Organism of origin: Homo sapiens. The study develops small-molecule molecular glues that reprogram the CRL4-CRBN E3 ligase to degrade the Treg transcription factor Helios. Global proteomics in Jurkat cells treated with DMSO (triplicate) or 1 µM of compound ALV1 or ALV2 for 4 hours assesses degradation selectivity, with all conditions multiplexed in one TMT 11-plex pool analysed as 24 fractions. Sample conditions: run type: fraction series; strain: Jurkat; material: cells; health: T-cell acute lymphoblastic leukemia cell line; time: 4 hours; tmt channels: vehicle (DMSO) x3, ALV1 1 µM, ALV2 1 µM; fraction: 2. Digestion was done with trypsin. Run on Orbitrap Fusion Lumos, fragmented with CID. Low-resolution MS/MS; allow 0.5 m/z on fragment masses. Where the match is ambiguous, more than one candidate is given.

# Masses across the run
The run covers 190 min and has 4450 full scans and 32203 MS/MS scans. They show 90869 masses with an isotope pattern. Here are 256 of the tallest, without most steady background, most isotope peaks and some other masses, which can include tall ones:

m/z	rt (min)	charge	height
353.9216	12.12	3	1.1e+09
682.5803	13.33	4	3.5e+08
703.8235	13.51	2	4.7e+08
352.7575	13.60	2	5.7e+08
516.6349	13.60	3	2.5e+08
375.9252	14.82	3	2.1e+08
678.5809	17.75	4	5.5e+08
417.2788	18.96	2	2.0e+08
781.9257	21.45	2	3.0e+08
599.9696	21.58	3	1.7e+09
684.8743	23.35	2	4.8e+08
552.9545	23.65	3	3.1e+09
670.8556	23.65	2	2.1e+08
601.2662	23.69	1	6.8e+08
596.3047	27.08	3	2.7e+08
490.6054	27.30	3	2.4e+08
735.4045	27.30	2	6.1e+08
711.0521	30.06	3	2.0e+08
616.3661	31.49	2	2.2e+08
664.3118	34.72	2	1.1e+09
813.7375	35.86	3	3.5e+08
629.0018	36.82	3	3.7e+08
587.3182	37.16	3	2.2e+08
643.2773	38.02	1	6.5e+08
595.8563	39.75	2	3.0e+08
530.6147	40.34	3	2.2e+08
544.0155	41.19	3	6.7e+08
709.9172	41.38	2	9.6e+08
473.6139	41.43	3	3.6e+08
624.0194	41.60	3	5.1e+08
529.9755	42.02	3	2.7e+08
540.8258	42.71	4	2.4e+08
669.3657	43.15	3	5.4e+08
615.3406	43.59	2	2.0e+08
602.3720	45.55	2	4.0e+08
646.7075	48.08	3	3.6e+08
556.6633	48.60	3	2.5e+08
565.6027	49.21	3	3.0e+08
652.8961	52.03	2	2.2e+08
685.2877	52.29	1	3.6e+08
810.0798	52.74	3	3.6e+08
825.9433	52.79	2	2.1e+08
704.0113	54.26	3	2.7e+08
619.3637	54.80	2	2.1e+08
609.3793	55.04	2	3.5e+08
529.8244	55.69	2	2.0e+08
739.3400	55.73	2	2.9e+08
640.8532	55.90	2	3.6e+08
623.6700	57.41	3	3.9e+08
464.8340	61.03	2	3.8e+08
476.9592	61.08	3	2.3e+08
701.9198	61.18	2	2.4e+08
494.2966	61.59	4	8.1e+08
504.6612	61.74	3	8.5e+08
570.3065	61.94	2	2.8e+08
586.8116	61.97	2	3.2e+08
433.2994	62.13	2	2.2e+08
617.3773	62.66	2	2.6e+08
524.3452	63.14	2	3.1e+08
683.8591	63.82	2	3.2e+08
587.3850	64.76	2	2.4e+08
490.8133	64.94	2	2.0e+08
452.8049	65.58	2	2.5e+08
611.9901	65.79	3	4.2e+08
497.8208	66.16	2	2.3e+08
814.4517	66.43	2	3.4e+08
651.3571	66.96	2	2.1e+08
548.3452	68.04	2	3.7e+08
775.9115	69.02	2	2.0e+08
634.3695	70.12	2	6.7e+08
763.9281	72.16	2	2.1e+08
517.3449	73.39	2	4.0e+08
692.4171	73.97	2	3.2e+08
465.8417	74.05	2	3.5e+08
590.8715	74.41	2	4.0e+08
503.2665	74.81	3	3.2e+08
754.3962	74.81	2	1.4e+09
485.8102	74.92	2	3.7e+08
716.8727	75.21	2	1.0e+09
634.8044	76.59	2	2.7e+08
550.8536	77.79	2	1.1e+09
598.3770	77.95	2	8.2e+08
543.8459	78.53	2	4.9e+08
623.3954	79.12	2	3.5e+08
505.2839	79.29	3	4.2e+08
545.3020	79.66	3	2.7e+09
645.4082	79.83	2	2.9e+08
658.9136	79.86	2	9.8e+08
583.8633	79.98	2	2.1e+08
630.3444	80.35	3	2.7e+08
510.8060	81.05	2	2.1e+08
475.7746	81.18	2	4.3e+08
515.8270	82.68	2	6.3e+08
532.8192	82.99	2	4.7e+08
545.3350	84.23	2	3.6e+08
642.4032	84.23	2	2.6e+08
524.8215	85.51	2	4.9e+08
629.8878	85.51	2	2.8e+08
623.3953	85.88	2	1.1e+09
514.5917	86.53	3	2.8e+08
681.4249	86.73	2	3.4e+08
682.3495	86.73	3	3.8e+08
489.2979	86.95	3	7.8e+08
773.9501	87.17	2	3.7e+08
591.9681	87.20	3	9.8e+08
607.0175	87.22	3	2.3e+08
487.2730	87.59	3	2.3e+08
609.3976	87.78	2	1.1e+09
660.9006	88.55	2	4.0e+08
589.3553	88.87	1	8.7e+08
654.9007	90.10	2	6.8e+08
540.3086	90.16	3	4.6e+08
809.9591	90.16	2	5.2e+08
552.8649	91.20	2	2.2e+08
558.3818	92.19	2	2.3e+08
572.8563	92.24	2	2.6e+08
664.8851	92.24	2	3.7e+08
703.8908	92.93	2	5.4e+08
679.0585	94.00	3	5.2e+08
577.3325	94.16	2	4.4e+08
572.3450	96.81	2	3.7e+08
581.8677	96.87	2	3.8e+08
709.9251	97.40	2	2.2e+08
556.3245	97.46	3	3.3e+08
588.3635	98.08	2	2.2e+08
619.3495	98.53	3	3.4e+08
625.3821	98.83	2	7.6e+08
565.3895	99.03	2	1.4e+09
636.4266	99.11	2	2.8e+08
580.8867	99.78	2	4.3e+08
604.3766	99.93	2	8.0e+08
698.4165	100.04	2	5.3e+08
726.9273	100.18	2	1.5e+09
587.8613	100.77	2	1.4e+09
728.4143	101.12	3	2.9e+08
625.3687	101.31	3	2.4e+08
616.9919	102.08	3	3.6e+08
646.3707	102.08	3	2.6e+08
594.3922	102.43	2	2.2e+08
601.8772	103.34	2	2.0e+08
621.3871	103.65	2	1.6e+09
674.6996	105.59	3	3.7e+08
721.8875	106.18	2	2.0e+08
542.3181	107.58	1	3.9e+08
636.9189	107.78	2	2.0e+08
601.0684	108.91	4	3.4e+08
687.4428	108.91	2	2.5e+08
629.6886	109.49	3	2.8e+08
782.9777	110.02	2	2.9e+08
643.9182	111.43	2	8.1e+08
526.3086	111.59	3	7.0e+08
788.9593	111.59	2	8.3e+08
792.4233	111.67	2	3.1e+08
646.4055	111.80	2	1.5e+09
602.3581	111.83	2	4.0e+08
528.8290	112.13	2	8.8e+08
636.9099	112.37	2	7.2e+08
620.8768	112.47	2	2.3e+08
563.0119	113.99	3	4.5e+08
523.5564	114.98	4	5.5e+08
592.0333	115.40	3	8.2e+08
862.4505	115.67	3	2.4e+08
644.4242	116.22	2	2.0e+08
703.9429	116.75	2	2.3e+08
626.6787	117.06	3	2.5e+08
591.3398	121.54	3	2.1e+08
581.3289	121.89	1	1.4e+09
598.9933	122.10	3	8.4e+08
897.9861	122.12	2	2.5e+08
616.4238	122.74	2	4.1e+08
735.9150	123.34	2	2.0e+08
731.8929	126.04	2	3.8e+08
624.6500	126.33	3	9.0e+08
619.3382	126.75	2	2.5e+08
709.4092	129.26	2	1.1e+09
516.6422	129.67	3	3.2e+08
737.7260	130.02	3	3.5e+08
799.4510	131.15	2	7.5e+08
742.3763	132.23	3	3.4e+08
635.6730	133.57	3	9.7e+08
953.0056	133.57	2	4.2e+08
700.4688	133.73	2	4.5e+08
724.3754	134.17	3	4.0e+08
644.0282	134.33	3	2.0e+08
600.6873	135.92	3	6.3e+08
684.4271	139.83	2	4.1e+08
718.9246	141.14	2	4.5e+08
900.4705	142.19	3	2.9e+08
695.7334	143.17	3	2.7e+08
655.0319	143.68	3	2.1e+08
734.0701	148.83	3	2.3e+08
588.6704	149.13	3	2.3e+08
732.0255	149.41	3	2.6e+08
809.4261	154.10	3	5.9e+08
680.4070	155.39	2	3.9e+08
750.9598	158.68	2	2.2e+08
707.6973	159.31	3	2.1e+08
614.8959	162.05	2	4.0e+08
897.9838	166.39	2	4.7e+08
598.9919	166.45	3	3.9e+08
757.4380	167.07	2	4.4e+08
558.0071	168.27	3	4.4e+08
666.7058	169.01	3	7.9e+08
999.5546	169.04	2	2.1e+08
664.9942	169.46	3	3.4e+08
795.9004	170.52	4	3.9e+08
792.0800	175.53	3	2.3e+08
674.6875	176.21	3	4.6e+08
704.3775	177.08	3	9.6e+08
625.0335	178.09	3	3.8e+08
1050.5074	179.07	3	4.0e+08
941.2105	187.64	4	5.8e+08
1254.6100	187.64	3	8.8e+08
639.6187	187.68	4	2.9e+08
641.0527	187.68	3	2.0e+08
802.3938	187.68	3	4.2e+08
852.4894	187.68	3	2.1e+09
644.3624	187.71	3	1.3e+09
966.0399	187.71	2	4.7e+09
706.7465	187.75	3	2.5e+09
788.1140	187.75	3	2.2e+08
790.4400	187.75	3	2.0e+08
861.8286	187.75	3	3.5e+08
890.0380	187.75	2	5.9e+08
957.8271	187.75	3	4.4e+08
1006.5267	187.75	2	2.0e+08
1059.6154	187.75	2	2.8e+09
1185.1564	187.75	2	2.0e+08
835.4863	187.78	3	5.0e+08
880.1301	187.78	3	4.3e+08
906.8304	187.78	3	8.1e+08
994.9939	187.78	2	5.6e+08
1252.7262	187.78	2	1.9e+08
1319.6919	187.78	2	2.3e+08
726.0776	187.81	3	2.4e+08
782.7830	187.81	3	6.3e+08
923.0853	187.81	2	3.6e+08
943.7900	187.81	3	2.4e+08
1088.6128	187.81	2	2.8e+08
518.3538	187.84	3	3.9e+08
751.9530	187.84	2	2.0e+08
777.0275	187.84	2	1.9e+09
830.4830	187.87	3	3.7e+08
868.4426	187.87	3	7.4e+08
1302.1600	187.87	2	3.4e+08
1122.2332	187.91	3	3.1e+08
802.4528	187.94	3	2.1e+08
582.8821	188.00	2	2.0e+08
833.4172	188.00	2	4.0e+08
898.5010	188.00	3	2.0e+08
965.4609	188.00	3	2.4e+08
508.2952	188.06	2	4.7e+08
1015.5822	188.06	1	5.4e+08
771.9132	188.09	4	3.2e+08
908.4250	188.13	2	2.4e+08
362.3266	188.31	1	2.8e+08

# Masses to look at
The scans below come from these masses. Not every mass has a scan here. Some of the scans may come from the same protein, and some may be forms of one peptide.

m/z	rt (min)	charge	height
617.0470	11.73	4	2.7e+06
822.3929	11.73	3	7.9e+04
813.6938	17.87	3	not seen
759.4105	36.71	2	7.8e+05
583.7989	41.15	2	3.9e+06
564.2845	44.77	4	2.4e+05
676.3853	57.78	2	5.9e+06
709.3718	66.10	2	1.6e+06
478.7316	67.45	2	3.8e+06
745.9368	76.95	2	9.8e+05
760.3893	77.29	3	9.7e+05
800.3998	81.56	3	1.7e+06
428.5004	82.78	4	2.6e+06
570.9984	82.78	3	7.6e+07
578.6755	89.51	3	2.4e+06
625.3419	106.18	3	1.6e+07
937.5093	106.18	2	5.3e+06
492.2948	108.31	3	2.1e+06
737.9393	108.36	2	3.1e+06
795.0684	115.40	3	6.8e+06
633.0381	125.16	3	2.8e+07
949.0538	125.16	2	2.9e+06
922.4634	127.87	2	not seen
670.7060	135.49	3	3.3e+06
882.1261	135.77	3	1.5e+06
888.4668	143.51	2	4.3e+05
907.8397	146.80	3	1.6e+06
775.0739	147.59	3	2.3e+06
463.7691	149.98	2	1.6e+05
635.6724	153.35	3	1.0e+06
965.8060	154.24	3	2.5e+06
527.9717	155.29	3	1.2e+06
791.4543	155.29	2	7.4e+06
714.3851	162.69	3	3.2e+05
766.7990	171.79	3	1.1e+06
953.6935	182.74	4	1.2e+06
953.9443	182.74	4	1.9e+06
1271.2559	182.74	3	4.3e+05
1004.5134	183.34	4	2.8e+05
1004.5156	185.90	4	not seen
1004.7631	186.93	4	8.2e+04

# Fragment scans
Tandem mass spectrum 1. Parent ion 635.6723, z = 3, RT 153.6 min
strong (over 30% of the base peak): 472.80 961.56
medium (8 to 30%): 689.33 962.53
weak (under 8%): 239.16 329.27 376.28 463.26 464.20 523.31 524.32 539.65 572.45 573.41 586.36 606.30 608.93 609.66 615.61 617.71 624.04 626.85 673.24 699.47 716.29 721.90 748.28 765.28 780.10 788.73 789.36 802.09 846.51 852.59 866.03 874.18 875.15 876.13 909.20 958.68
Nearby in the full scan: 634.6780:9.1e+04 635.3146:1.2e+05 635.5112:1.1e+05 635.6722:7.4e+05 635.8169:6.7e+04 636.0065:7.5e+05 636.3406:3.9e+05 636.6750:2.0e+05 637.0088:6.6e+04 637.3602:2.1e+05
Peptide candidates:
1) [+229.1629]-VWALFDVRPEC[+57.0215]QR	high
Source protein: E3 ubiquitin-protein ligase UHRF2 (UHRF2, Q96PU4)
Assignments:
y3	463.26
y5	689.33
y7++	472.80
b1	329.27
b3	586.36
b4	699.47
b6	961.56
b8++	608.93
b10++	721.90
b12++	866.03
b6 isotope	962.53

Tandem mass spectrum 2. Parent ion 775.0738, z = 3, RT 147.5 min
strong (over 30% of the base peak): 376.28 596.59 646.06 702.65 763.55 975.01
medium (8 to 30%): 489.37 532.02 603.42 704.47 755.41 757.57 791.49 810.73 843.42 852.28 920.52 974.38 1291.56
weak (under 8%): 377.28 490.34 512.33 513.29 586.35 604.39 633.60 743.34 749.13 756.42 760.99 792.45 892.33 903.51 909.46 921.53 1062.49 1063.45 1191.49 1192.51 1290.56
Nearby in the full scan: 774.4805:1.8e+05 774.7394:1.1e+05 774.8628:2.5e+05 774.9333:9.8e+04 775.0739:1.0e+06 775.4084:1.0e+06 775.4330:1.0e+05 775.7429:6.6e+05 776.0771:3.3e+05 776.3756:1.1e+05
Peptide candidates:
1) [+229.1629]-NEC[+57.0215]MQGLEVIESTNLK[+229.1629]	high
Source protein: Transformation/transcription domain-associated protein (TRRAP, Q9Y4A5)
Assignments:
y1	376.28
y2	489.37
y3	603.42
y4	704.47
y5	791.49
y6	920.52
b5	892.33
b7	1062.49
b7++	532.02
b8	1191.49
b8++	596.59
b9	1290.56
b9++	646.06
b10++	702.65
b12++	810.73
b15++	974.38
y3-NH3	586.35
y6-NH3	903.51
y1 isotope	377.28
y2 isotope	490.34
y3 isotope	604.39
y5 isotope	792.45
y6 isotope	921.53
b7 isotope	1063.45

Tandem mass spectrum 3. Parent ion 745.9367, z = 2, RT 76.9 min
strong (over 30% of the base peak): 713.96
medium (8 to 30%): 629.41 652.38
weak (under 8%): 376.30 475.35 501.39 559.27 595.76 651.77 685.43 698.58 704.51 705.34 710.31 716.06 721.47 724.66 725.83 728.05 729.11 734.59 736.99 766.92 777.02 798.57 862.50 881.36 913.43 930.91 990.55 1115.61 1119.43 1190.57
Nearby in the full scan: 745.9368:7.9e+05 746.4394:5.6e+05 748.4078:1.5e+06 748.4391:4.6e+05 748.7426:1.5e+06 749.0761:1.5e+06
Peptide candidates:
1) [+229.1629]-ASLQLPM[+15.9949]EK[+229.1629]	high
Source protein: Transformation/transcription domain-associated protein (TRRAP, Q9Y4A5)
Assignments:
y1	376.30
y3	652.38
b4	629.41
b8	1115.61
b5-H2O	724.66
precursor-H2O++	736.99
b5-H2O isotope	725.83

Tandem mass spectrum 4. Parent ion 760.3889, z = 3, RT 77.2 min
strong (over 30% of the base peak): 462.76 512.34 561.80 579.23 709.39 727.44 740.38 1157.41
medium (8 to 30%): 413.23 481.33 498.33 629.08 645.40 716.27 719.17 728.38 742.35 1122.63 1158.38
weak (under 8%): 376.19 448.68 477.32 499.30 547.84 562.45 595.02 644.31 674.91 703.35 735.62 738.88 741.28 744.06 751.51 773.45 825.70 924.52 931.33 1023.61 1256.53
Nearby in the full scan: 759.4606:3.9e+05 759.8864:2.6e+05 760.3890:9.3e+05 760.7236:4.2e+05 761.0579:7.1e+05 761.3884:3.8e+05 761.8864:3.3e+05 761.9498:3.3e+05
Peptide candidates:
1) [+229.1629]-YHVPVVVVPEGSASDTHEQ	high
Source protein: Dolichyl-diphosphooligosaccharide--protein glycosyltransferase subunit 2 (RPN2, P04844)
Assignments:
y3	413.23
y6	716.27
y9	931.33
y11	1157.41
y11++	579.23
y12	1256.53
b6	924.52
b6++	462.76
b7	1023.61
b7++	512.34
b8	1122.63
b8++	561.80
b10++	674.91
b11++	703.35
b13-H2O++	773.45
y5 or y12++	629.08
y14-H2O++ or y14-NH3++	719.17
y11 isotope	1158.38

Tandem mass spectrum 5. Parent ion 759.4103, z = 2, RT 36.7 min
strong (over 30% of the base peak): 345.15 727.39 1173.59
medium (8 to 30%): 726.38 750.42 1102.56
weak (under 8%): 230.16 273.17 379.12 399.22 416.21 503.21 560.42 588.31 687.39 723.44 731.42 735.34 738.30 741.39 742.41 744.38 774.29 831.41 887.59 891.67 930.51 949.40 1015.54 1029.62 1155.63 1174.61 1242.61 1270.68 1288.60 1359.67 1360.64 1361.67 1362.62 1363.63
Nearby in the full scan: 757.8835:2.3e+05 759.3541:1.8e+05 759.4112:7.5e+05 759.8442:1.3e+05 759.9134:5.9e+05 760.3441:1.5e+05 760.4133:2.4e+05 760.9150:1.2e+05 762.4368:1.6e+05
Peptide candidates:
1) [+229.1629]-N[+0.9840]GSVVSLQSPGSR	high
Source protein: DNA-binding protein RFX7 (RFX7, Q2KHR2)
Assignments:
y4	416.21
y5	503.21
y7	744.38
y8	831.41
y9	930.51
y10	1029.62
y12	1173.59
b1	345.15
b4	588.31
b5	687.39
b6	774.29
b7	887.59
b8	1015.54
b9	1102.56
y4-NH3	399.22
y7-H2O	726.38
y7-NH3	727.39
y12-H2O	1155.63
a4	560.42
precursor-H2O++	750.42
y12 isotope	1174.61

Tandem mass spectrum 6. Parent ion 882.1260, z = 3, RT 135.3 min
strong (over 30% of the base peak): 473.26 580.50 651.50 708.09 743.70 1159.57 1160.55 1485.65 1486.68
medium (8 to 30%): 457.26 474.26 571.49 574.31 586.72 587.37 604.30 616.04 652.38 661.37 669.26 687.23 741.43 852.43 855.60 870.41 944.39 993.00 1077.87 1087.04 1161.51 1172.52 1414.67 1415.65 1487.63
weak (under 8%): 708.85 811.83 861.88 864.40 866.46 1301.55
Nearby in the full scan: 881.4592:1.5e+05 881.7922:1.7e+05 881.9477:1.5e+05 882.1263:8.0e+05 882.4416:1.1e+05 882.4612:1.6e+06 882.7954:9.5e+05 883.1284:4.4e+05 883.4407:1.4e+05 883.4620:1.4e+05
Peptide candidates:
1) [+229.1629]-EEDVEIDIELAPGDQTSTPK[+229.1629]	fairly high
Source protein: Transformation/transcription domain-associated protein (TRRAP, Q9Y4A5)
Assignments:
y2	473.26
y3	574.31
y4	661.37
y9	1159.57
y9++	580.50
y10++	616.04
b6	944.39
b8	1172.52
b8++	586.72
b9	1301.55
b9++	651.50
b10	1414.67
b10++	708.09
b11	1485.65
b11++	743.70
y2 isotope	474.26
y9 isotope	1160.55

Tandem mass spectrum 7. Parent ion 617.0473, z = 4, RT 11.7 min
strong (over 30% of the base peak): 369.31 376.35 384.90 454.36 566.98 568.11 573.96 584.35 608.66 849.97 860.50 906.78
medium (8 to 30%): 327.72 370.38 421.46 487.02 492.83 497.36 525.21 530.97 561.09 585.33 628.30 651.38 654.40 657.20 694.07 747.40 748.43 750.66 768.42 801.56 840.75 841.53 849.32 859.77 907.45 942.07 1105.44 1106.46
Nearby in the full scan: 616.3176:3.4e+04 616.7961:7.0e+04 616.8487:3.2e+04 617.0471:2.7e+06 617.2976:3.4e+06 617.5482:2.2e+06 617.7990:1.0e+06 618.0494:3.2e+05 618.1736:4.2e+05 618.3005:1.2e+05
Peptide candidates:
1) [+229.1629]-SHAENPTASHVDNEYSQPPR	high
Source protein: T-cell surface glycoprotein CD5 (CD5, P06127)
Assignments:
y3	369.31
y4	497.36
y5	584.35
y6	747.40
y9	1105.44
y13++	750.66
y15++	849.32
y15+++	566.98
y16++	906.78
b4	654.40
b4++	327.72
b5	768.42
b5++	384.90
b10+++	421.46
b12+++	492.83
b14+++	573.96
b15+++	628.30
b16+++	657.20
b2 or b11+++	454.36
y3 isotope	370.38
y5 isotope	585.33
y6 isotope	748.43

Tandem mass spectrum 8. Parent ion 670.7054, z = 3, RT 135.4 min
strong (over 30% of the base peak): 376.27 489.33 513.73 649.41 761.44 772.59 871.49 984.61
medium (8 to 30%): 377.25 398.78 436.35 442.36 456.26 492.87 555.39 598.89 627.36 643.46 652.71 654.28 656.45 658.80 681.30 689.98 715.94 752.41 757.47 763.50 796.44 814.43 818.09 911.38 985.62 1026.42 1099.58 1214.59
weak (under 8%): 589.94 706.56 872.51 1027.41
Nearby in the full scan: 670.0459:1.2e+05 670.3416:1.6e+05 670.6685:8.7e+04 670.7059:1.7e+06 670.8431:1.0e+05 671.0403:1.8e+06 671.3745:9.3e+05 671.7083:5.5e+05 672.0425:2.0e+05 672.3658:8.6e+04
Peptide candidates:
1) [+229.1629]-VILTTGGIDDM[+15.9949]C[+57.0215]LK[+229.1629]	high
Source protein: T-complex protein 1 subunit alpha (TCP1, P17987)
Assignments:
y1	376.27
y2	489.33
y3	649.41
y4	796.44
y5	911.38
y5++	456.26
y6	1026.42
y6++	513.73
y9++	627.36
b2	442.36
b3	555.39
b4	656.45
b5	757.47
b6	814.43
b7	871.49
b7++	436.35
b8	984.61
b8++	492.87
b9	1099.58
b10	1214.59
b11++	681.30
b12++	761.44
b13++	818.09
y8-H2O++	589.94
b12-H2O++	752.41
y8++ or b10-H2O++	598.89
y1 isotope	377.25
b7 isotope	872.51
b8 isotope	985.62
y6 isotope	1027.41

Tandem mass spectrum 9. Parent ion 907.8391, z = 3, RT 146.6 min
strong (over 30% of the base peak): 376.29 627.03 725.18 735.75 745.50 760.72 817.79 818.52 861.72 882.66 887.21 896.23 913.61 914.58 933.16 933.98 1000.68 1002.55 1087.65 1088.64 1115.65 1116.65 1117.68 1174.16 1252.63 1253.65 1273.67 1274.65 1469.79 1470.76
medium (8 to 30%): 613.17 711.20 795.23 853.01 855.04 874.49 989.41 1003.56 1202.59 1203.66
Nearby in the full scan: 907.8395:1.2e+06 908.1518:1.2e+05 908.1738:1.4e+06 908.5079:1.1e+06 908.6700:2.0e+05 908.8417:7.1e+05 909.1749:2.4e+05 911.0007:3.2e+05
Peptide candidates:
1) [+229.1629]-LGELTMQLHPVADSSPAGAQIK[+229.1629]	high
Source protein: Isoform 2 of BPTF-associated chromatin complex component 1 (BACC1, Q8IXM2-2)
Assignments:
y1	376.29
y5	745.50
y7	913.61
y8	1000.68
y9	1087.65
y10	1202.59
y11	1273.67
y13	1469.79
y13++	735.75
b6	874.49
b7	1002.55
b8	1115.65
b9	1252.63
b9++	627.03
b11++	725.18
b12++	760.72
b13++	817.79
b14++	861.72
b17++	989.41
y14-H2O++	795.23
y7 isotope	914.58
b7 isotope	1003.56
y9 isotope	1088.64
b8 isotope	1116.65
y10 isotope	1203.66
b9 isotope	1253.65
y11 isotope	1274.65
y13 isotope	1470.76

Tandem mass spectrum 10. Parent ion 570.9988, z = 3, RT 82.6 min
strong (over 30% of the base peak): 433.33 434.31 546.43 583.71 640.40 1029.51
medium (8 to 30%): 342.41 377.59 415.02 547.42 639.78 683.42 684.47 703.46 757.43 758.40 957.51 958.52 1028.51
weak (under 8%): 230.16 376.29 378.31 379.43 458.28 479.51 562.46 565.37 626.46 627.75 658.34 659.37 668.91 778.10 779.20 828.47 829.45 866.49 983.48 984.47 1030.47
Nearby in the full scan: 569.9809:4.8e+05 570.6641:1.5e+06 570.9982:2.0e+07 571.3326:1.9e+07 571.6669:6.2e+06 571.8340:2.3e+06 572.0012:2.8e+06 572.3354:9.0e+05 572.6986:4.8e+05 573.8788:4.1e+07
Peptide candidates:
1) [+229.1629]-LDEAVAEAHLGK[+229.1629]	high
Source protein: Adenosylhomocysteinase (AHCY, P23526)
Assignments:
y1	376.29
y2	433.33
y3	546.43
y4	683.42
y4++	342.41
b2	458.28
b4	658.34
b5	757.43
b6	828.47
b6++	415.02
b7	957.51
b8	1028.51
b9++	583.71
b10++	639.78
y6-NH3	866.49
y2 isotope	434.31
y3 isotope	547.42

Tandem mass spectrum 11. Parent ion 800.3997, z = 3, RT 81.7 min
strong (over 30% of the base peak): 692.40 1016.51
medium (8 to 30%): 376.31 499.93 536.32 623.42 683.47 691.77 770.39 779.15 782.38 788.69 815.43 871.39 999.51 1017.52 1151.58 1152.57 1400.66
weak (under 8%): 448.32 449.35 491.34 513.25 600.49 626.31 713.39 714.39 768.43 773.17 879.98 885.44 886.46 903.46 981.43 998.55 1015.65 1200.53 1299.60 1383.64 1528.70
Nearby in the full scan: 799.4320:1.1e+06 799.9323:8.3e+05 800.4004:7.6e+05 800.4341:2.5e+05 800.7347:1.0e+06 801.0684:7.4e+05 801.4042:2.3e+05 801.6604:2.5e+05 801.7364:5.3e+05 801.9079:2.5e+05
Peptide candidates:
1) [+229.1629]-NIDDESLPSSIQTM[+15.9949]SC[+57.0215]K[+229.1629]	high
Source protein: Transformation/transcription domain-associated protein (TRRAP, Q9Y4A5)
Assignments:
y1	376.31
y2	536.32
y3	623.42
y4	770.39
y5	871.39
y6	999.51
y8++	600.49
y10	1383.64
y10++	692.40
b6	903.46
b7	1016.51
b9	1200.53
b11	1400.66
b12	1528.70
b13++	815.43
y6-H2O	981.43
y10-H2O++	683.47
b6-H2O	885.44
b7-H2O	998.55
b14-H2O++	879.98
b7 isotope	1017.52

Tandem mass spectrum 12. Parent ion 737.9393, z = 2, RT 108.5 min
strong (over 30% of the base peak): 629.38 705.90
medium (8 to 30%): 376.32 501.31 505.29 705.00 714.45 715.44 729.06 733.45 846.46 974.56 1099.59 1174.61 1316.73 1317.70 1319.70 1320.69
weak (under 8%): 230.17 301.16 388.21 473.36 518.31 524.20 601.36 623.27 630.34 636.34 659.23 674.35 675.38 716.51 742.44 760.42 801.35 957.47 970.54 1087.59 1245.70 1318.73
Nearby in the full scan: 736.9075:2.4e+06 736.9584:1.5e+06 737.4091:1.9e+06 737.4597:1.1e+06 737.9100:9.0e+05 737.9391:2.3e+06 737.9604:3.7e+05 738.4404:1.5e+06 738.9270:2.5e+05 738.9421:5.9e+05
Against scan 3, the neutral mass is about 15.99 Da lighter. The peaks in common include that scan's b4 and y1. Shifted by that mass: scan 3's b8 to 1099.59, y3 to 636.34.
Peptide candidates:
1) [+229.1629]-ASLQLPMEK[+229.1629]	high
Source protein: Transformation/transcription domain-associated protein (TRRAP, Q9Y4A5)
Assignments:
y1	376.32
y2	505.29
y3	636.34
y4	733.45
y5	846.46
y6	974.56
y7	1087.59
y8	1174.61
b1	301.16
b2	388.21
b3	501.31
b4	629.38
b5	742.44
b7	970.54
b8	1099.59
y4-H2O	715.44
y6-NH3	957.47
a3	473.36
a4	601.36
a5	714.45
precursor-H2O++	729.06
b4 isotope	630.34
y4-H2O isotope	716.51

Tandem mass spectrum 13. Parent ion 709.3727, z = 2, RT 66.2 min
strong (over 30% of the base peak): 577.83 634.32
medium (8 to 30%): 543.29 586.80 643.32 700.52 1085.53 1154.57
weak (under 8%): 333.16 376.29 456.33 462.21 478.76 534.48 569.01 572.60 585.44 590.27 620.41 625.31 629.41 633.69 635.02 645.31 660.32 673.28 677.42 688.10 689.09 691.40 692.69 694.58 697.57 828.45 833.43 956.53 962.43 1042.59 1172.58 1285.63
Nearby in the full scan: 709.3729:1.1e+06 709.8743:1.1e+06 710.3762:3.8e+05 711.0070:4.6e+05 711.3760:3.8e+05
Peptide candidates:
1) [+229.1629]-IIEDQQESLN	high
Source protein: Lupus La protein (SSB, P05455)
Assignments:
y3	333.16
y4	462.21
b2	456.33
b3	585.44
b5	828.45
b6	956.53
b7	1085.53
b8	1172.58
b9	1285.63
b8-H2O	1154.57

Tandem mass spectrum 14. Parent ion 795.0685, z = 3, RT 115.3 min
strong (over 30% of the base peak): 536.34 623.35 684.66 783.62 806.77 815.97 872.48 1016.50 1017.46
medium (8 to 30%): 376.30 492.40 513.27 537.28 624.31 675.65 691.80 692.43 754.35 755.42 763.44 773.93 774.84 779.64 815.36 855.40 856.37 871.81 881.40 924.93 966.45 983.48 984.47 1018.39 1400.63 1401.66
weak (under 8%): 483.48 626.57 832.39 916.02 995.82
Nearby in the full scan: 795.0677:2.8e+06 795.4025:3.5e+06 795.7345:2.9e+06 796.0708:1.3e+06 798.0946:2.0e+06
Relative to scan 11, the neutral mass is about 15.99 Da lighter. Recurring here: scan 11's b7, b11, b13++, y1, y2 and y3. Shifted by that mass, divided by the ion's charge: that scan's y4 to 754.35, y5 to 855.40, y6 to 983.48, y10++ to 684.66.
Peptide candidates:
1) [+229.1629]-NIDDESLPSSIQTMSC[+57.0215]K[+229.1629]	high
Source protein: Transformation/transcription domain-associated protein (TRRAP, Q9Y4A5)
Assignments:
y1	376.30
y2	536.34
y3	623.35
y4	754.35
y5	855.40
y6	983.48
y6++	492.40
y10++	684.66
b7	1016.50
b11	1400.63
b13++	815.36
b14++	881.40
b15++	924.93
y6-NH3	966.45
y6-H2O++	483.48
b11-H2O++	691.80
y2 isotope	537.28
y3 isotope	624.31
y4 isotope	755.42
y5 isotope	856.37
y6 isotope	984.47
b7 isotope	1017.46

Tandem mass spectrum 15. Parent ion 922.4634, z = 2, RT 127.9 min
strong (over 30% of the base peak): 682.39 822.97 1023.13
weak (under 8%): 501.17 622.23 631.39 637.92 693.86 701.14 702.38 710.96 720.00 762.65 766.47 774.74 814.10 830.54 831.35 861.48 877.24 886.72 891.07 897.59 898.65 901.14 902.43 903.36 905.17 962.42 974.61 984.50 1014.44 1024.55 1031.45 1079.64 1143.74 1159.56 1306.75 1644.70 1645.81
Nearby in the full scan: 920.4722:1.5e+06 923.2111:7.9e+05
Peptide candidates: no peptide assigned

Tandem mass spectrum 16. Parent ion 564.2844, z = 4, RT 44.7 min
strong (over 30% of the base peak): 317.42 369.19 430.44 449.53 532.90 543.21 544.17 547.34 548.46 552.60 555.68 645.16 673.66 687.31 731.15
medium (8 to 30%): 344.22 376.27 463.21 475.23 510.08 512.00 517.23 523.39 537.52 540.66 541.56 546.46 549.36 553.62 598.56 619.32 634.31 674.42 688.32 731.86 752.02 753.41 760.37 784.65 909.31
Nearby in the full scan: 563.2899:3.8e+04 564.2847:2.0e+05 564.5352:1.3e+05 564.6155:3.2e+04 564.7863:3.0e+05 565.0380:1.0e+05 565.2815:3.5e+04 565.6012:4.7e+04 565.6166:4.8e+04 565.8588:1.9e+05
Peptide candidates:
1) [+229.1629]-LGM[+15.9949]SC[+57.0215]DGPFK[+229.1629]PDHYR	high
Source protein: Adenosylhomocysteinase (AHCY, P23526)
Assignments:
y3	475.23
y5	687.31
y5++	344.22
y8++	645.16
y8+++	430.44
y9++	673.66
y9+++	449.53
y10++	731.15
y13+++	619.32
b3	547.34
b4	634.31
b6	909.31
b10++	784.65

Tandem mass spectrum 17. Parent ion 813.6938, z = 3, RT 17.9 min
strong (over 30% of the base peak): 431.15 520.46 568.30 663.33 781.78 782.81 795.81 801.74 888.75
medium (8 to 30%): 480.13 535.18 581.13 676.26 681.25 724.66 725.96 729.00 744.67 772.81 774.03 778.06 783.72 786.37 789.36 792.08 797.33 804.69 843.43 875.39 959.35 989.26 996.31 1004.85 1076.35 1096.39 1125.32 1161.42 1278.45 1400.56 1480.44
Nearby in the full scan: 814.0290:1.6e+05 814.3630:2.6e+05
Peptide candidates:
1) [+229.1629]-SSMQPDNSSDSDYDLHGAQR	high
Source protein: T-cell surface glycoprotein CD5 (CD5, P06127)
Assignments:
y4	431.15
y5	568.30
y6	681.25
y8	959.35
y8++	480.13
y10	1161.42
y10++	581.13
y13++	725.96
y16++	888.75
b3	535.18
b6	875.39
b7	989.26
b8	1076.35
b10	1278.45
b12	1480.44
b16++	1004.85
b4 or y6-H2O	663.33
b16-NH3++ or b16-H2O++	996.31

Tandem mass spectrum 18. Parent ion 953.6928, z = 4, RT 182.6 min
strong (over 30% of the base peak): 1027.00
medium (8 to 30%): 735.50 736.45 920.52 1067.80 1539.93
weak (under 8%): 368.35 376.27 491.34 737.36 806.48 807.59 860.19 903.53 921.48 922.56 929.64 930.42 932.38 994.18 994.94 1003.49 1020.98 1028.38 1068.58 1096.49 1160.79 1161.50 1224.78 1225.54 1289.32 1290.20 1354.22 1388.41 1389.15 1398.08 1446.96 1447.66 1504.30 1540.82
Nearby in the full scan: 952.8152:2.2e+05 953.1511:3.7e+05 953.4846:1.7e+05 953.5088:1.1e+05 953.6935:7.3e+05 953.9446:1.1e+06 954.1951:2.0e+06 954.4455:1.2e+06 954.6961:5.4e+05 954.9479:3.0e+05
Peptide candidates:
1) [+229.1629]-M[+15.9949]TSAFIDHFGFNDEEFGEQEESVNAPFDK[+229.1629]	fairly high
Source protein: Serine/threonine-protein phosphatase 6 regulatory subunit 1 (PPP6R1, Q9UPN7)
Assignments:
y1	376.27
y2	491.34
y4	735.50
y4++	368.35
y5	806.48
y6	920.52
b12++	807.59
b15++	994.18
b16++	1067.80
b18++	1160.79
b19++	1224.78
b20++	1289.32
y6-NH3	903.53
y4 isotope	736.45
y6 isotope	921.48

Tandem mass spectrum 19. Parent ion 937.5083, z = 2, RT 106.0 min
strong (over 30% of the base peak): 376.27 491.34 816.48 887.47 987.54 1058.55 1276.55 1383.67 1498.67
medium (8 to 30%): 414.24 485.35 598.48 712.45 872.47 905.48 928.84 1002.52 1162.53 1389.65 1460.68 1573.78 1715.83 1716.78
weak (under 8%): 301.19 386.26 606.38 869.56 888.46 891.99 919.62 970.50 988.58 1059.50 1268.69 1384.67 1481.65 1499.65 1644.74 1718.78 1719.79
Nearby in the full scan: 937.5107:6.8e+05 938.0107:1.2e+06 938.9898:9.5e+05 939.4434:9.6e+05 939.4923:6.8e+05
Peptide candidates:
1) [+229.1629]-ALALNC[+57.0215]DAPLDDK[+229.1629]	high
Source protein: E3 ubiquitin-protein ligase UHRF2 (UHRF2, Q96PU4)
Assignments:
y1	376.27
y2	491.34
y3	606.38
y5	816.48
y6	887.47
y7	1002.52
y8	1162.53
y9	1276.55
y10	1389.65
y11	1460.68
y12	1573.78
b1	301.19
b2	414.24
b3	485.35
b4	598.48
b5	712.45
b6	872.47
b7	987.54
b8	1058.55
b10	1268.69
b11	1383.67
b12	1498.67
y6-H2O	869.56
b7-NH3	970.50
b12-NH3	1481.65
a2	386.26
y6 isotope	888.46
b7 isotope	988.58
b8 isotope	1059.50
b11 isotope	1384.67
b12 isotope	1499.65

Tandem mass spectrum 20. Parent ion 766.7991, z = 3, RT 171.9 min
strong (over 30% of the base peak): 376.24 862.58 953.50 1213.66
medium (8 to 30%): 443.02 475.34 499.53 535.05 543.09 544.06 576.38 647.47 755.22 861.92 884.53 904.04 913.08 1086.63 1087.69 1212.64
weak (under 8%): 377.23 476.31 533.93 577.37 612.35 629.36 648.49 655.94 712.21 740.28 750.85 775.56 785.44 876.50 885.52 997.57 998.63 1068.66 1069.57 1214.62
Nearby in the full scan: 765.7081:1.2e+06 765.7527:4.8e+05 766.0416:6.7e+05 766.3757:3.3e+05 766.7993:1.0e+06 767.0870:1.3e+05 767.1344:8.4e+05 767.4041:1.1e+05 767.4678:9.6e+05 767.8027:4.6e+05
Peptide candidates:
1) [+229.1629]-LQVTNVLSQPLTQATVK[+229.1629]	high
Source protein: Dolichyl-diphosphooligosaccharide--protein glycosyltransferase subunit 2 (RPN2, P04844)
Assignments:
y1	376.24
y2	475.34
y3	576.38
y4	647.47
y5	775.56
y6	876.50
y8	1086.63
y8++	544.06
b5	785.44
b6	884.53
b6++	443.02
b7	997.57
b7++	499.53
b8++	543.09
b9	1212.64
b11++	712.21
b14++	861.92
y4-H2O	629.36
y8-H2O	1068.66
y8-H2O++	535.05
b8-H2O++	533.93
b16-H2O++	953.50
y1 isotope	377.23
y2 isotope	476.31
y3 isotope	577.37
y4 isotope	648.49
y8-H2O isotope	1069.57
y8 isotope	1087.69

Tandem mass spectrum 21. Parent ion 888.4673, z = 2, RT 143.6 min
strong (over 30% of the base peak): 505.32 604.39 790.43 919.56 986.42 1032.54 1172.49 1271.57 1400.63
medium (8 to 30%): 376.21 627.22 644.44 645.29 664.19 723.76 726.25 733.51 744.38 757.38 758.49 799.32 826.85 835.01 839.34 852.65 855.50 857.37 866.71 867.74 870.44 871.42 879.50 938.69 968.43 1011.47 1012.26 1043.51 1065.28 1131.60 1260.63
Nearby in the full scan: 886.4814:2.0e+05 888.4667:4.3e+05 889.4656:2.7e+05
Peptide candidates:
1) EVTWEVLEGEVEK[+229.1629]	high
Source protein: Lupus La protein (SSB, P05455)
Assignments:
y1	376.21
y2	505.32
y3	604.39
y4	733.51
y5	790.43
y6	919.56
y7	1032.54
y8	1131.60
y9	1260.63
y10++	723.76
b5	645.29
b6	744.38
b7	857.37
b8	986.42
b9	1043.51
b10	1172.49
b11	1271.57
b12	1400.63
b5-H2O	627.22
b6-H2O	726.25
b7-H2O	839.34
b8-H2O	968.43
precursor-H2O++	879.50

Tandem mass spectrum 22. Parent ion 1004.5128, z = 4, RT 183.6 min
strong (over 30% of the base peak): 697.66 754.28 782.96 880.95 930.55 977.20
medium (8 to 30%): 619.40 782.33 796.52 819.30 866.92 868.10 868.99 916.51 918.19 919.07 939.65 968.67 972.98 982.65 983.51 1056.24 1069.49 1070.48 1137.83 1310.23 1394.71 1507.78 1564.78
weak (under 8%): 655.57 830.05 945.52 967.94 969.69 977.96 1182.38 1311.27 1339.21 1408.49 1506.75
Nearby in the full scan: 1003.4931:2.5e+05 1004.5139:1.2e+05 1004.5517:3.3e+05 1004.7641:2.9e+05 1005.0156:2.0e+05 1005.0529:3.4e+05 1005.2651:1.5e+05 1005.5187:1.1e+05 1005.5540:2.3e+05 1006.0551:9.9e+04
Peptide candidates:
1) [+229.1629]-LQLVAQSGGQHC[+57.0215]AGVVEFYSGSLGGTISYEAQDK[+229.1629]	fairly high
Source protein: T-cell surface glycoprotein CD5 (CD5, P06127)
Assignments:
y3	619.40
y5	819.30
y7	1069.49
b5	754.28
b16++	918.19
b18++	1056.24
b19++	1137.83
a4	655.57
b17++ or y6	982.65
y7 isotope	1070.48

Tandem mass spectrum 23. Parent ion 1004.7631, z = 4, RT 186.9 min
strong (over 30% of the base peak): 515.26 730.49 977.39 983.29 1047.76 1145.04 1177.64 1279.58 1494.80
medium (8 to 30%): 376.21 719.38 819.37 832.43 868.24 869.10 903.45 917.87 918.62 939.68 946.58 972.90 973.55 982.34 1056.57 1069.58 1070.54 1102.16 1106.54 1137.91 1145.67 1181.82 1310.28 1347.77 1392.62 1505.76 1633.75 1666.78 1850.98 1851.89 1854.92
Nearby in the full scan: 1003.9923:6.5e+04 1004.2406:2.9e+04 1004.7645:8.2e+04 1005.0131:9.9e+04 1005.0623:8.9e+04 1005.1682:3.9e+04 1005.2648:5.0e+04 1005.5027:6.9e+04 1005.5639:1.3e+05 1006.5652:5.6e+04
Peptide candidates:
1) [+229.1629]-LQLVAQSGGQHC[+57.0215]AGVVEFYSGSLGGTISYEAQDK[+229.1629] selected as M+1	very low
2) [+229.1629]-LQ[+0.9840]LVAQSGGQHC[+57.0215]AGVVEFYSGSLGGTISYEAQDK[+229.1629]	very low
3) [+229.1629]-LQLVAQ[+0.9840]SGGQHC[+57.0215]AGVVEFYSGSLGGTISYEAQDK[+229.1629]	very low
4) [+229.1629]-LQLVAQSGGQ[+0.9840]HC[+57.0215]AGVVEFYSGSLGGTISYEAQDK[+229.1629]	very low
Source protein: T-cell surface glycoprotein CD5 (CD5, P06127)
Assignments under the best match:
y1	376.21
y5	819.37
y7	1069.58
y26++	1494.80
y30++	1666.78
y31+++	1145.04
b15++	868.24
b16++	917.87
b19++	1137.91
b17-H2O++	973.55
y6 or b17++	982.34
y7 isotope	1070.54

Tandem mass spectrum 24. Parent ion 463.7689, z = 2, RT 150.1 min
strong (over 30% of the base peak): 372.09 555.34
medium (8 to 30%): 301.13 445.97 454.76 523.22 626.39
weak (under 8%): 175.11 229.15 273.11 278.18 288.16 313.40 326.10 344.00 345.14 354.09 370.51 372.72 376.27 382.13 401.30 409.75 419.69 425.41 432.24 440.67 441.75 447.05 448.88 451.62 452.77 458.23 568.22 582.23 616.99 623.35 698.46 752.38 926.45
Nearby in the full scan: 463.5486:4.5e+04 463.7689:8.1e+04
Peptide candidates: unidentified

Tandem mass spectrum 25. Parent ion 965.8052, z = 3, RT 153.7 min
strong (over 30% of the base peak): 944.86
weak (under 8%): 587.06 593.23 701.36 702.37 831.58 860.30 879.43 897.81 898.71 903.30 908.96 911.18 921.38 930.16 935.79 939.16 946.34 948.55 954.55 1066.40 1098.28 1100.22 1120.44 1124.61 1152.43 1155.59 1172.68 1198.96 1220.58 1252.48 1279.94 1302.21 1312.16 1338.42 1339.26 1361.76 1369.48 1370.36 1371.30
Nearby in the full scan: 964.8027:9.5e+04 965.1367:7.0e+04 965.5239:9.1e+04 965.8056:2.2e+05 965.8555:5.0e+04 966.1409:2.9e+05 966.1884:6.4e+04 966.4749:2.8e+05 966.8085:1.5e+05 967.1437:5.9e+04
Peptide candidates:
1) [+229.1629]-YAEYFLRPM[+15.9949]LQYVC[+57.0215]DNSPEVR	fairly high
Source protein: Importin-5 (IPO5, O00410)
Assignments:
y6	701.36
y18++	1152.43
b15++	1098.28
y10-H2O	1220.58
y6 isotope	702.37

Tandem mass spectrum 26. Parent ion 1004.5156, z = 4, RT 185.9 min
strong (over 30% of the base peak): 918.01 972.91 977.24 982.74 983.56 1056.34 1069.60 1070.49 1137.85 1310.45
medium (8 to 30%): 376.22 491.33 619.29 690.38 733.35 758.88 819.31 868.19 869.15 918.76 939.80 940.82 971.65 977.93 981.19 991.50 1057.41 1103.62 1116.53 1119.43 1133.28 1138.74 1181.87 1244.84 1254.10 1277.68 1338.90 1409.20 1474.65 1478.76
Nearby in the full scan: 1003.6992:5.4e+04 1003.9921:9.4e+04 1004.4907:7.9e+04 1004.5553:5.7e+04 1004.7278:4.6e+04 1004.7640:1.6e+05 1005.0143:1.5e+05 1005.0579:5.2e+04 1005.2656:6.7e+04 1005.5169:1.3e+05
Same precursor as scan 22, but 2 min later. The peaks in common include scan 22's b16++, b18++, b19++, y3, y5 and y7.
Peptide candidates:
1) [+229.1629]-LQLVAQSGGQHC[+57.0215]AGVVEFYSGSLGGTISYEAQDK[+229.1629]	fairly high
Source protein: T-cell surface glycoprotein CD5 (CD5, P06127)
Assignments:
y1	376.22
y2	491.33
y3	619.29
y4	690.38
y5	819.31
y7	1069.60
y22++	1254.10
b16++	918.01
b18++	1056.34
b19++	1137.85
b17++ or y6	982.74
y7 isotope	1070.49

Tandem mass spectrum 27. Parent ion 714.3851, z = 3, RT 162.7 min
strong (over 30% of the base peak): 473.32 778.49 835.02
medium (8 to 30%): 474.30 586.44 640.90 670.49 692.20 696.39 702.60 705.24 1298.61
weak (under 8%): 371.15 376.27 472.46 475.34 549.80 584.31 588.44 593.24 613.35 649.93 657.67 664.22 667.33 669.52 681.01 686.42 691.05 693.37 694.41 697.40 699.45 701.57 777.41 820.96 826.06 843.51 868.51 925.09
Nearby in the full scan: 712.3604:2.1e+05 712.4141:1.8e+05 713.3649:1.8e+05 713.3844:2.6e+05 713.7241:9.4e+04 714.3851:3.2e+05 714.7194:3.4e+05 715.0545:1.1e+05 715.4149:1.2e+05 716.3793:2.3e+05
Peptide candidates:
1) [+229.1629]-MLSENFM[+15.9949]SLQEIPK[+229.1629]	fairly high
2) [+229.1629]-M[+15.9949]LSENFMSLQEIPK[+229.1629]	very low
Localization is not certain.
Source protein: DNA-directed RNA polymerase III subunit RPC3 (POLR3C, Q9BUI4)
Assignments under the best match:
y1	376.27
y2	473.32
y3	586.44
y5	843.51
y9++	669.52
b7++	549.80
b8++	593.24
b9	1298.61
b9++	649.93
b11++	778.49
b8-H2O++	584.31
b9-H2O++	640.90
b10-H2O++ or b10-NH3++	705.24

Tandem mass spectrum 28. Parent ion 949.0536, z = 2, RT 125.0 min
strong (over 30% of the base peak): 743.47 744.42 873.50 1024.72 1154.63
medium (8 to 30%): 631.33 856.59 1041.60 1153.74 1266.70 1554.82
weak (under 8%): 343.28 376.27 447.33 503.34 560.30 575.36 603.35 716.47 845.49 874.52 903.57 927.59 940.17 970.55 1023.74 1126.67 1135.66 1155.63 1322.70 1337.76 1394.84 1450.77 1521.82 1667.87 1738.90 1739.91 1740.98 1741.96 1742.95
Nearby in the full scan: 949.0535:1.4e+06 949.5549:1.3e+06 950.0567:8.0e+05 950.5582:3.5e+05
Peptide candidates:
1) [+229.1629]-LC[+57.0215]GALEPALPAQAK[+229.1629]	high
Source protein: RAS protein activator like-3 (RASAL3, Q86YV0)
Assignments:
y1	376.27
y2	447.33
y3	575.36
y5	743.47
y6	856.59
y7	927.59
y8	1024.72
y9	1153.74
y10	1266.70
y11	1337.76
y12	1394.84
y13	1554.82
b1	343.28
b2	503.34
b3	560.30
b4	631.33
b6	873.50
b7	970.55
b8	1041.60
b9	1154.63
b11	1322.70
b12	1450.77
b13	1521.82
y9-H2O	1135.66
a4	603.35
a5	716.47
a6	845.49
a9	1126.67
precursor-H2O++	940.17
b6 isotope	874.52
b9 isotope	1155.63

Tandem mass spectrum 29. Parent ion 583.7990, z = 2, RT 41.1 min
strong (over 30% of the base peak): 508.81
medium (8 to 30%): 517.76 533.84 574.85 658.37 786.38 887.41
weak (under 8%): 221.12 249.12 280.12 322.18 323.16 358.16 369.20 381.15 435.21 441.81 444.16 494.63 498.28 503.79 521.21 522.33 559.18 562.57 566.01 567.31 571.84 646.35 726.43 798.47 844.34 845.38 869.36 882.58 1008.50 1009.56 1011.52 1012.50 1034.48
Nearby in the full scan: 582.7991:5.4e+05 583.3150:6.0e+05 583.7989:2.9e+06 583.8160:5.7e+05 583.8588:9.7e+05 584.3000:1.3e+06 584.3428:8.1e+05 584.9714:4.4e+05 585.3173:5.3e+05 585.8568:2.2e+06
Peptide candidates:
1) [+229.1629]-EEAVQTFN	high
Source protein: Importin-5 (IPO5, O00410)
Assignments:
y2	280.12
y3	381.15
b4	658.37
b5	786.38
b6	887.41
b7	1034.48
b6-H2O	869.36
precursor-H2O++	574.85

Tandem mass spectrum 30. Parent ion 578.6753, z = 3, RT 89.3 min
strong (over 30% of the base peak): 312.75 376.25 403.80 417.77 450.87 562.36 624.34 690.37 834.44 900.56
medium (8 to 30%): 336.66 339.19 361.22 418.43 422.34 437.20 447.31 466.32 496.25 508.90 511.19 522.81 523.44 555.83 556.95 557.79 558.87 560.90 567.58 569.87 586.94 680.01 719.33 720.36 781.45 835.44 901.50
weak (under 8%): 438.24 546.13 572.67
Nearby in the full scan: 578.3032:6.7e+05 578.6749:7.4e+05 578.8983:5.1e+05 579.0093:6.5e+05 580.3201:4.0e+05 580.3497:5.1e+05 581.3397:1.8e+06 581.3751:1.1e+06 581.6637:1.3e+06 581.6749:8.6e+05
Peptide candidates:
1) [+229.1629]-EHQPLPIQWK[+229.1629]	high
Source protein: T-cell surface glycoprotein CD5 (CD5, P06127)
Assignments:
y1	376.25
y2	562.36
y3	690.37
y5	900.56
y5++	450.87
y7++	555.83
b2	496.25
b3	624.34
b3++	312.75
b4++	361.22
b5	834.44
b5++	417.77
b6++	466.32
b7++	522.81
b8++	586.94
b9++	680.01
precursor-H2O+++	572.67
b5 isotope	835.44
y5 isotope	901.50

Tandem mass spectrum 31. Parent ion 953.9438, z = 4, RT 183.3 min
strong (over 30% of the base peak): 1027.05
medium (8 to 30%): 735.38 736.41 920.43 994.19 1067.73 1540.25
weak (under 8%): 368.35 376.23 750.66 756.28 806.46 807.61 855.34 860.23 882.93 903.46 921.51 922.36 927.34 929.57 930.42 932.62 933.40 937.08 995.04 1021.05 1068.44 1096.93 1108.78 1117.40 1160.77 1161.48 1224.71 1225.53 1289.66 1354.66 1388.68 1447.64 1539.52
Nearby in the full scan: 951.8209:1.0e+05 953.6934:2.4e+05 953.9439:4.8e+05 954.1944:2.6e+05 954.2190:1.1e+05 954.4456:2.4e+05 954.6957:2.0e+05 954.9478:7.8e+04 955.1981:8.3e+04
Peptide candidates:
1) [+229.1629]-M[+15.9949]TSAFIDHFGFNDEEFGEQEESVNAPFDK[+229.1629] selected as M+1	fairly high
Source protein: Serine/threonine-protein phosphatase 6 regulatory subunit 1 (PPP6R1, Q9UPN7)
Assignments:
y1	376.23
y4	735.38
y4++	368.35
y5	806.46
y6	920.43
b14++	929.57
b15++	994.19
b16++	1067.73
b18++	1160.77
b19++	1224.71
y6-NH3	903.46
y4 isotope	736.41
y6 isotope	921.51

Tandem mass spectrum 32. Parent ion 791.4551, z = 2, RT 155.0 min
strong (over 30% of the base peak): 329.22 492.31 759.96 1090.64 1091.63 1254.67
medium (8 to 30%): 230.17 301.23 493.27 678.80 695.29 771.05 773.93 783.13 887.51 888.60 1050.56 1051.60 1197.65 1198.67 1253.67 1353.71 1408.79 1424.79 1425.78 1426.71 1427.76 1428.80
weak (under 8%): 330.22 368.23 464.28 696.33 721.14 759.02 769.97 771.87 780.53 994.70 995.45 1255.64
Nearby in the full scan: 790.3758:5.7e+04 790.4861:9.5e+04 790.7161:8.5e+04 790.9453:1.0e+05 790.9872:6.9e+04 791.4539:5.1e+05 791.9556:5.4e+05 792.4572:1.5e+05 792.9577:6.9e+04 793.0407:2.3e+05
Peptide candidates:
1) [+229.1629]-VYPQAVYFPIR	high
Source protein: Transformation/transcription domain-associated protein (TRRAP, Q9Y4A5)
Assignments:
y5	695.29
y9	1090.64
y10	1253.67
b1	329.22
b2	492.31
b6	887.51
b7	1050.56
b8	1197.65
y3-NH3	368.23
a1	301.23
a2	464.28
b2 isotope	493.27

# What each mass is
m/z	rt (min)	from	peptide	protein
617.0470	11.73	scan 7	[+229.1629]-SHAENPTASHVDNEYSQPPR	CD5
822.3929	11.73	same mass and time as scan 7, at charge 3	[+229.1629]-SHAENPTASHVDNEYSQPPR	CD5
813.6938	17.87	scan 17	[+229.1629]-SSMQPDNSSDSDYDLHGAQR	CD5
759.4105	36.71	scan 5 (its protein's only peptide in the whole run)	[+229.1629]-N[+0.9840]GSVVSLQSPGSR	RFX7 (rests on one peptide)
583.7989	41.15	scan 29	[+229.1629]-EEAVQTFN	IPO5
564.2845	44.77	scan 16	[+229.1629]-LGM[+15.9949]SC[+57.0215]DGPFK[+229.1629]PDHYR	AHCY
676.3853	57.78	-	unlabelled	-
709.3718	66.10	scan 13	[+229.1629]-IIEDQQESLN	SSB
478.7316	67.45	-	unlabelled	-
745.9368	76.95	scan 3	[+229.1629]-ASLQLPM[+15.9949]EK[+229.1629]	TRRAP
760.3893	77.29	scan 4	[+229.1629]-YHVPVVVVPEGSASDTHEQ	RPN2
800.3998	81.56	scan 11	[+229.1629]-NIDDESLPSSIQTM[+15.9949]SC[+57.0215]K[+229.1629]	TRRAP
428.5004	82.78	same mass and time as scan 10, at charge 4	[+229.1629]-LDEAVAEAHLGK[+229.1629]	AHCY
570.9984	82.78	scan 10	[+229.1629]-LDEAVAEAHLGK[+229.1629]	AHCY
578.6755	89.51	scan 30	[+229.1629]-EHQPLPIQWK[+229.1629]	CD5
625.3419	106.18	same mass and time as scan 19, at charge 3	[+229.1629]-ALALNC[+57.0215]DAPLDDK[+229.1629]	UHRF2
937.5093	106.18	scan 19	[+229.1629]-ALALNC[+57.0215]DAPLDDK[+229.1629]	UHRF2
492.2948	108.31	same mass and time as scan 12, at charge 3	[+229.1629]-ASLQLPMEK[+229.1629]	TRRAP
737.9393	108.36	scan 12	[+229.1629]-ASLQLPMEK[+229.1629]	TRRAP
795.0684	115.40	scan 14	[+229.1629]-NIDDESLPSSIQTMSC[+57.0215]K[+229.1629]	TRRAP
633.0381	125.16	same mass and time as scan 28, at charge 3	[+229.1629]-LC[+57.0215]GALEPALPAQAK[+229.1629]	RASAL3
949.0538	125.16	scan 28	[+229.1629]-LC[+57.0215]GALEPALPAQAK[+229.1629]	RASAL3
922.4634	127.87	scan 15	unlabelled	-
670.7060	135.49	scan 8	[+229.1629]-VILTTGGIDDM[+15.9949]C[+57.0215]LK[+229.1629]	TCP1
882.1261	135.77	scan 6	[+229.1629]-EEDVEIDIELAPGDQTSTPK[+229.1629]	TRRAP
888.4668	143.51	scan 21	EVTWEVLEGEVEK[+229.1629]	SSB
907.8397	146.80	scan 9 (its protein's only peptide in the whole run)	[+229.1629]-LGELTMQLHPVADSSPAGAQIK[+229.1629]	BACC1 (rests on one peptide)
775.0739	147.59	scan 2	[+229.1629]-NEC[+57.0215]MQGLEVIESTNLK[+229.1629]	TRRAP
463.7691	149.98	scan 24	unlabelled	-
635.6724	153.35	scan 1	[+229.1629]-VWALFDVRPEC[+57.0215]QR	UHRF2
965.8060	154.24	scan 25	[+229.1629]-YAEYFLRPM[+15.9949]LQYVC[+57.0215]DNSPEVR	IPO5
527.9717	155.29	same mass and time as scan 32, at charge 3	[+229.1629]-VYPQAVYFPIR	TRRAP
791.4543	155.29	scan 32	[+229.1629]-VYPQAVYFPIR	TRRAP
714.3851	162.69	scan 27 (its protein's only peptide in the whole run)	[+229.1629]-MLSENFM[+15.9949]SLQEIPK[+229.1629] (site uncertain)	POLR3C (rests on one peptide)
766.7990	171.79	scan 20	[+229.1629]-LQVTNVLSQPLTQATVK[+229.1629]	RPN2
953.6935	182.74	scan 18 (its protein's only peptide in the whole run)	[+229.1629]-M[+15.9949]TSAFIDHFGFNDEEFGEQEESVNAPFDK[+229.1629]	PPP6R1 (rests on one peptide)
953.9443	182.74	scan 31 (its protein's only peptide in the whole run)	[+229.1629]-M[+15.9949]TSAFIDHFGFNDEEFGEQEESVNAPFDK[+229.1629] selected as M+1	PPP6R1 (rests on one peptide)
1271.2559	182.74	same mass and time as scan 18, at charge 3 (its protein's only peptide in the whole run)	[+229.1629]-M[+15.9949]TSAFIDHFGFNDEEFGEQEESVNAPFDK[+229.1629]	PPP6R1 (rests on one peptide)
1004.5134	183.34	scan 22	[+229.1629]-LQLVAQSGGQHC[+57.0215]AGVVEFYSGSLGGTISYEAQDK[+229.1629]	CD5
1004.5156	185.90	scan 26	[+229.1629]-LQLVAQSGGQHC[+57.0215]AGVVEFYSGSLGGTISYEAQDK[+229.1629]	CD5
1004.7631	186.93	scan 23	[+229.1629]-LQLVAQSGGQHC[+57.0215]AGVVEFYSGSLGGTISYEAQDK[+229.1629] selected as M+1 (modification uncertain)	CD5

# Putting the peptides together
- Scans 1 and 19: 2 peptides of E3 ubiquitin-protein ligase UHRF2 (UHRF2, Q96PU4). These scans cover residues 32-44 and 536-548 of its 802 residues.
- Scans 2, 3, 6, 11, 12, 14 and 32: 5 peptides of Transformation/transcription domain-associated protein (TRRAP, Q9Y4A5). These scans cover residues 405-421, 933-941, 2556-2575, 3096-3111 and 3260-3270 of its 3859 residues.
- Scans 4 and 20: 2 peptides of Dolichyl-diphosphooligosaccharide--protein glycosyltransferase subunit 2 (RPN2, P04844). These scans cover residues 267-285 and 290-306 of its 631 residues.
- Scans 7, 17, 22, 23, 26 and 30: 4 peptides of T-cell surface glycoprotein CD5 (CD5, P06127). These scans cover residues 159-192, 229-238, 439-458 and 475-494 of its 495 residues.
- Scans 10 and 16: 2 peptides of Adenosylhomocysteinase (AHCY, P23526). These scans cover residues 390-401 and 417-431 of its 432 residues.
- Scans 13 and 21: 2 peptides of Lupus La protein (SSB, P05455). These scans cover residues 300-312 and 318-327 of its 408 residues.
- Scans 25 and 29: 2 peptides of Importin-5 (IPO5, O00410). These scans cover residues 902-922 and 1007-1014 of its 1097 residues.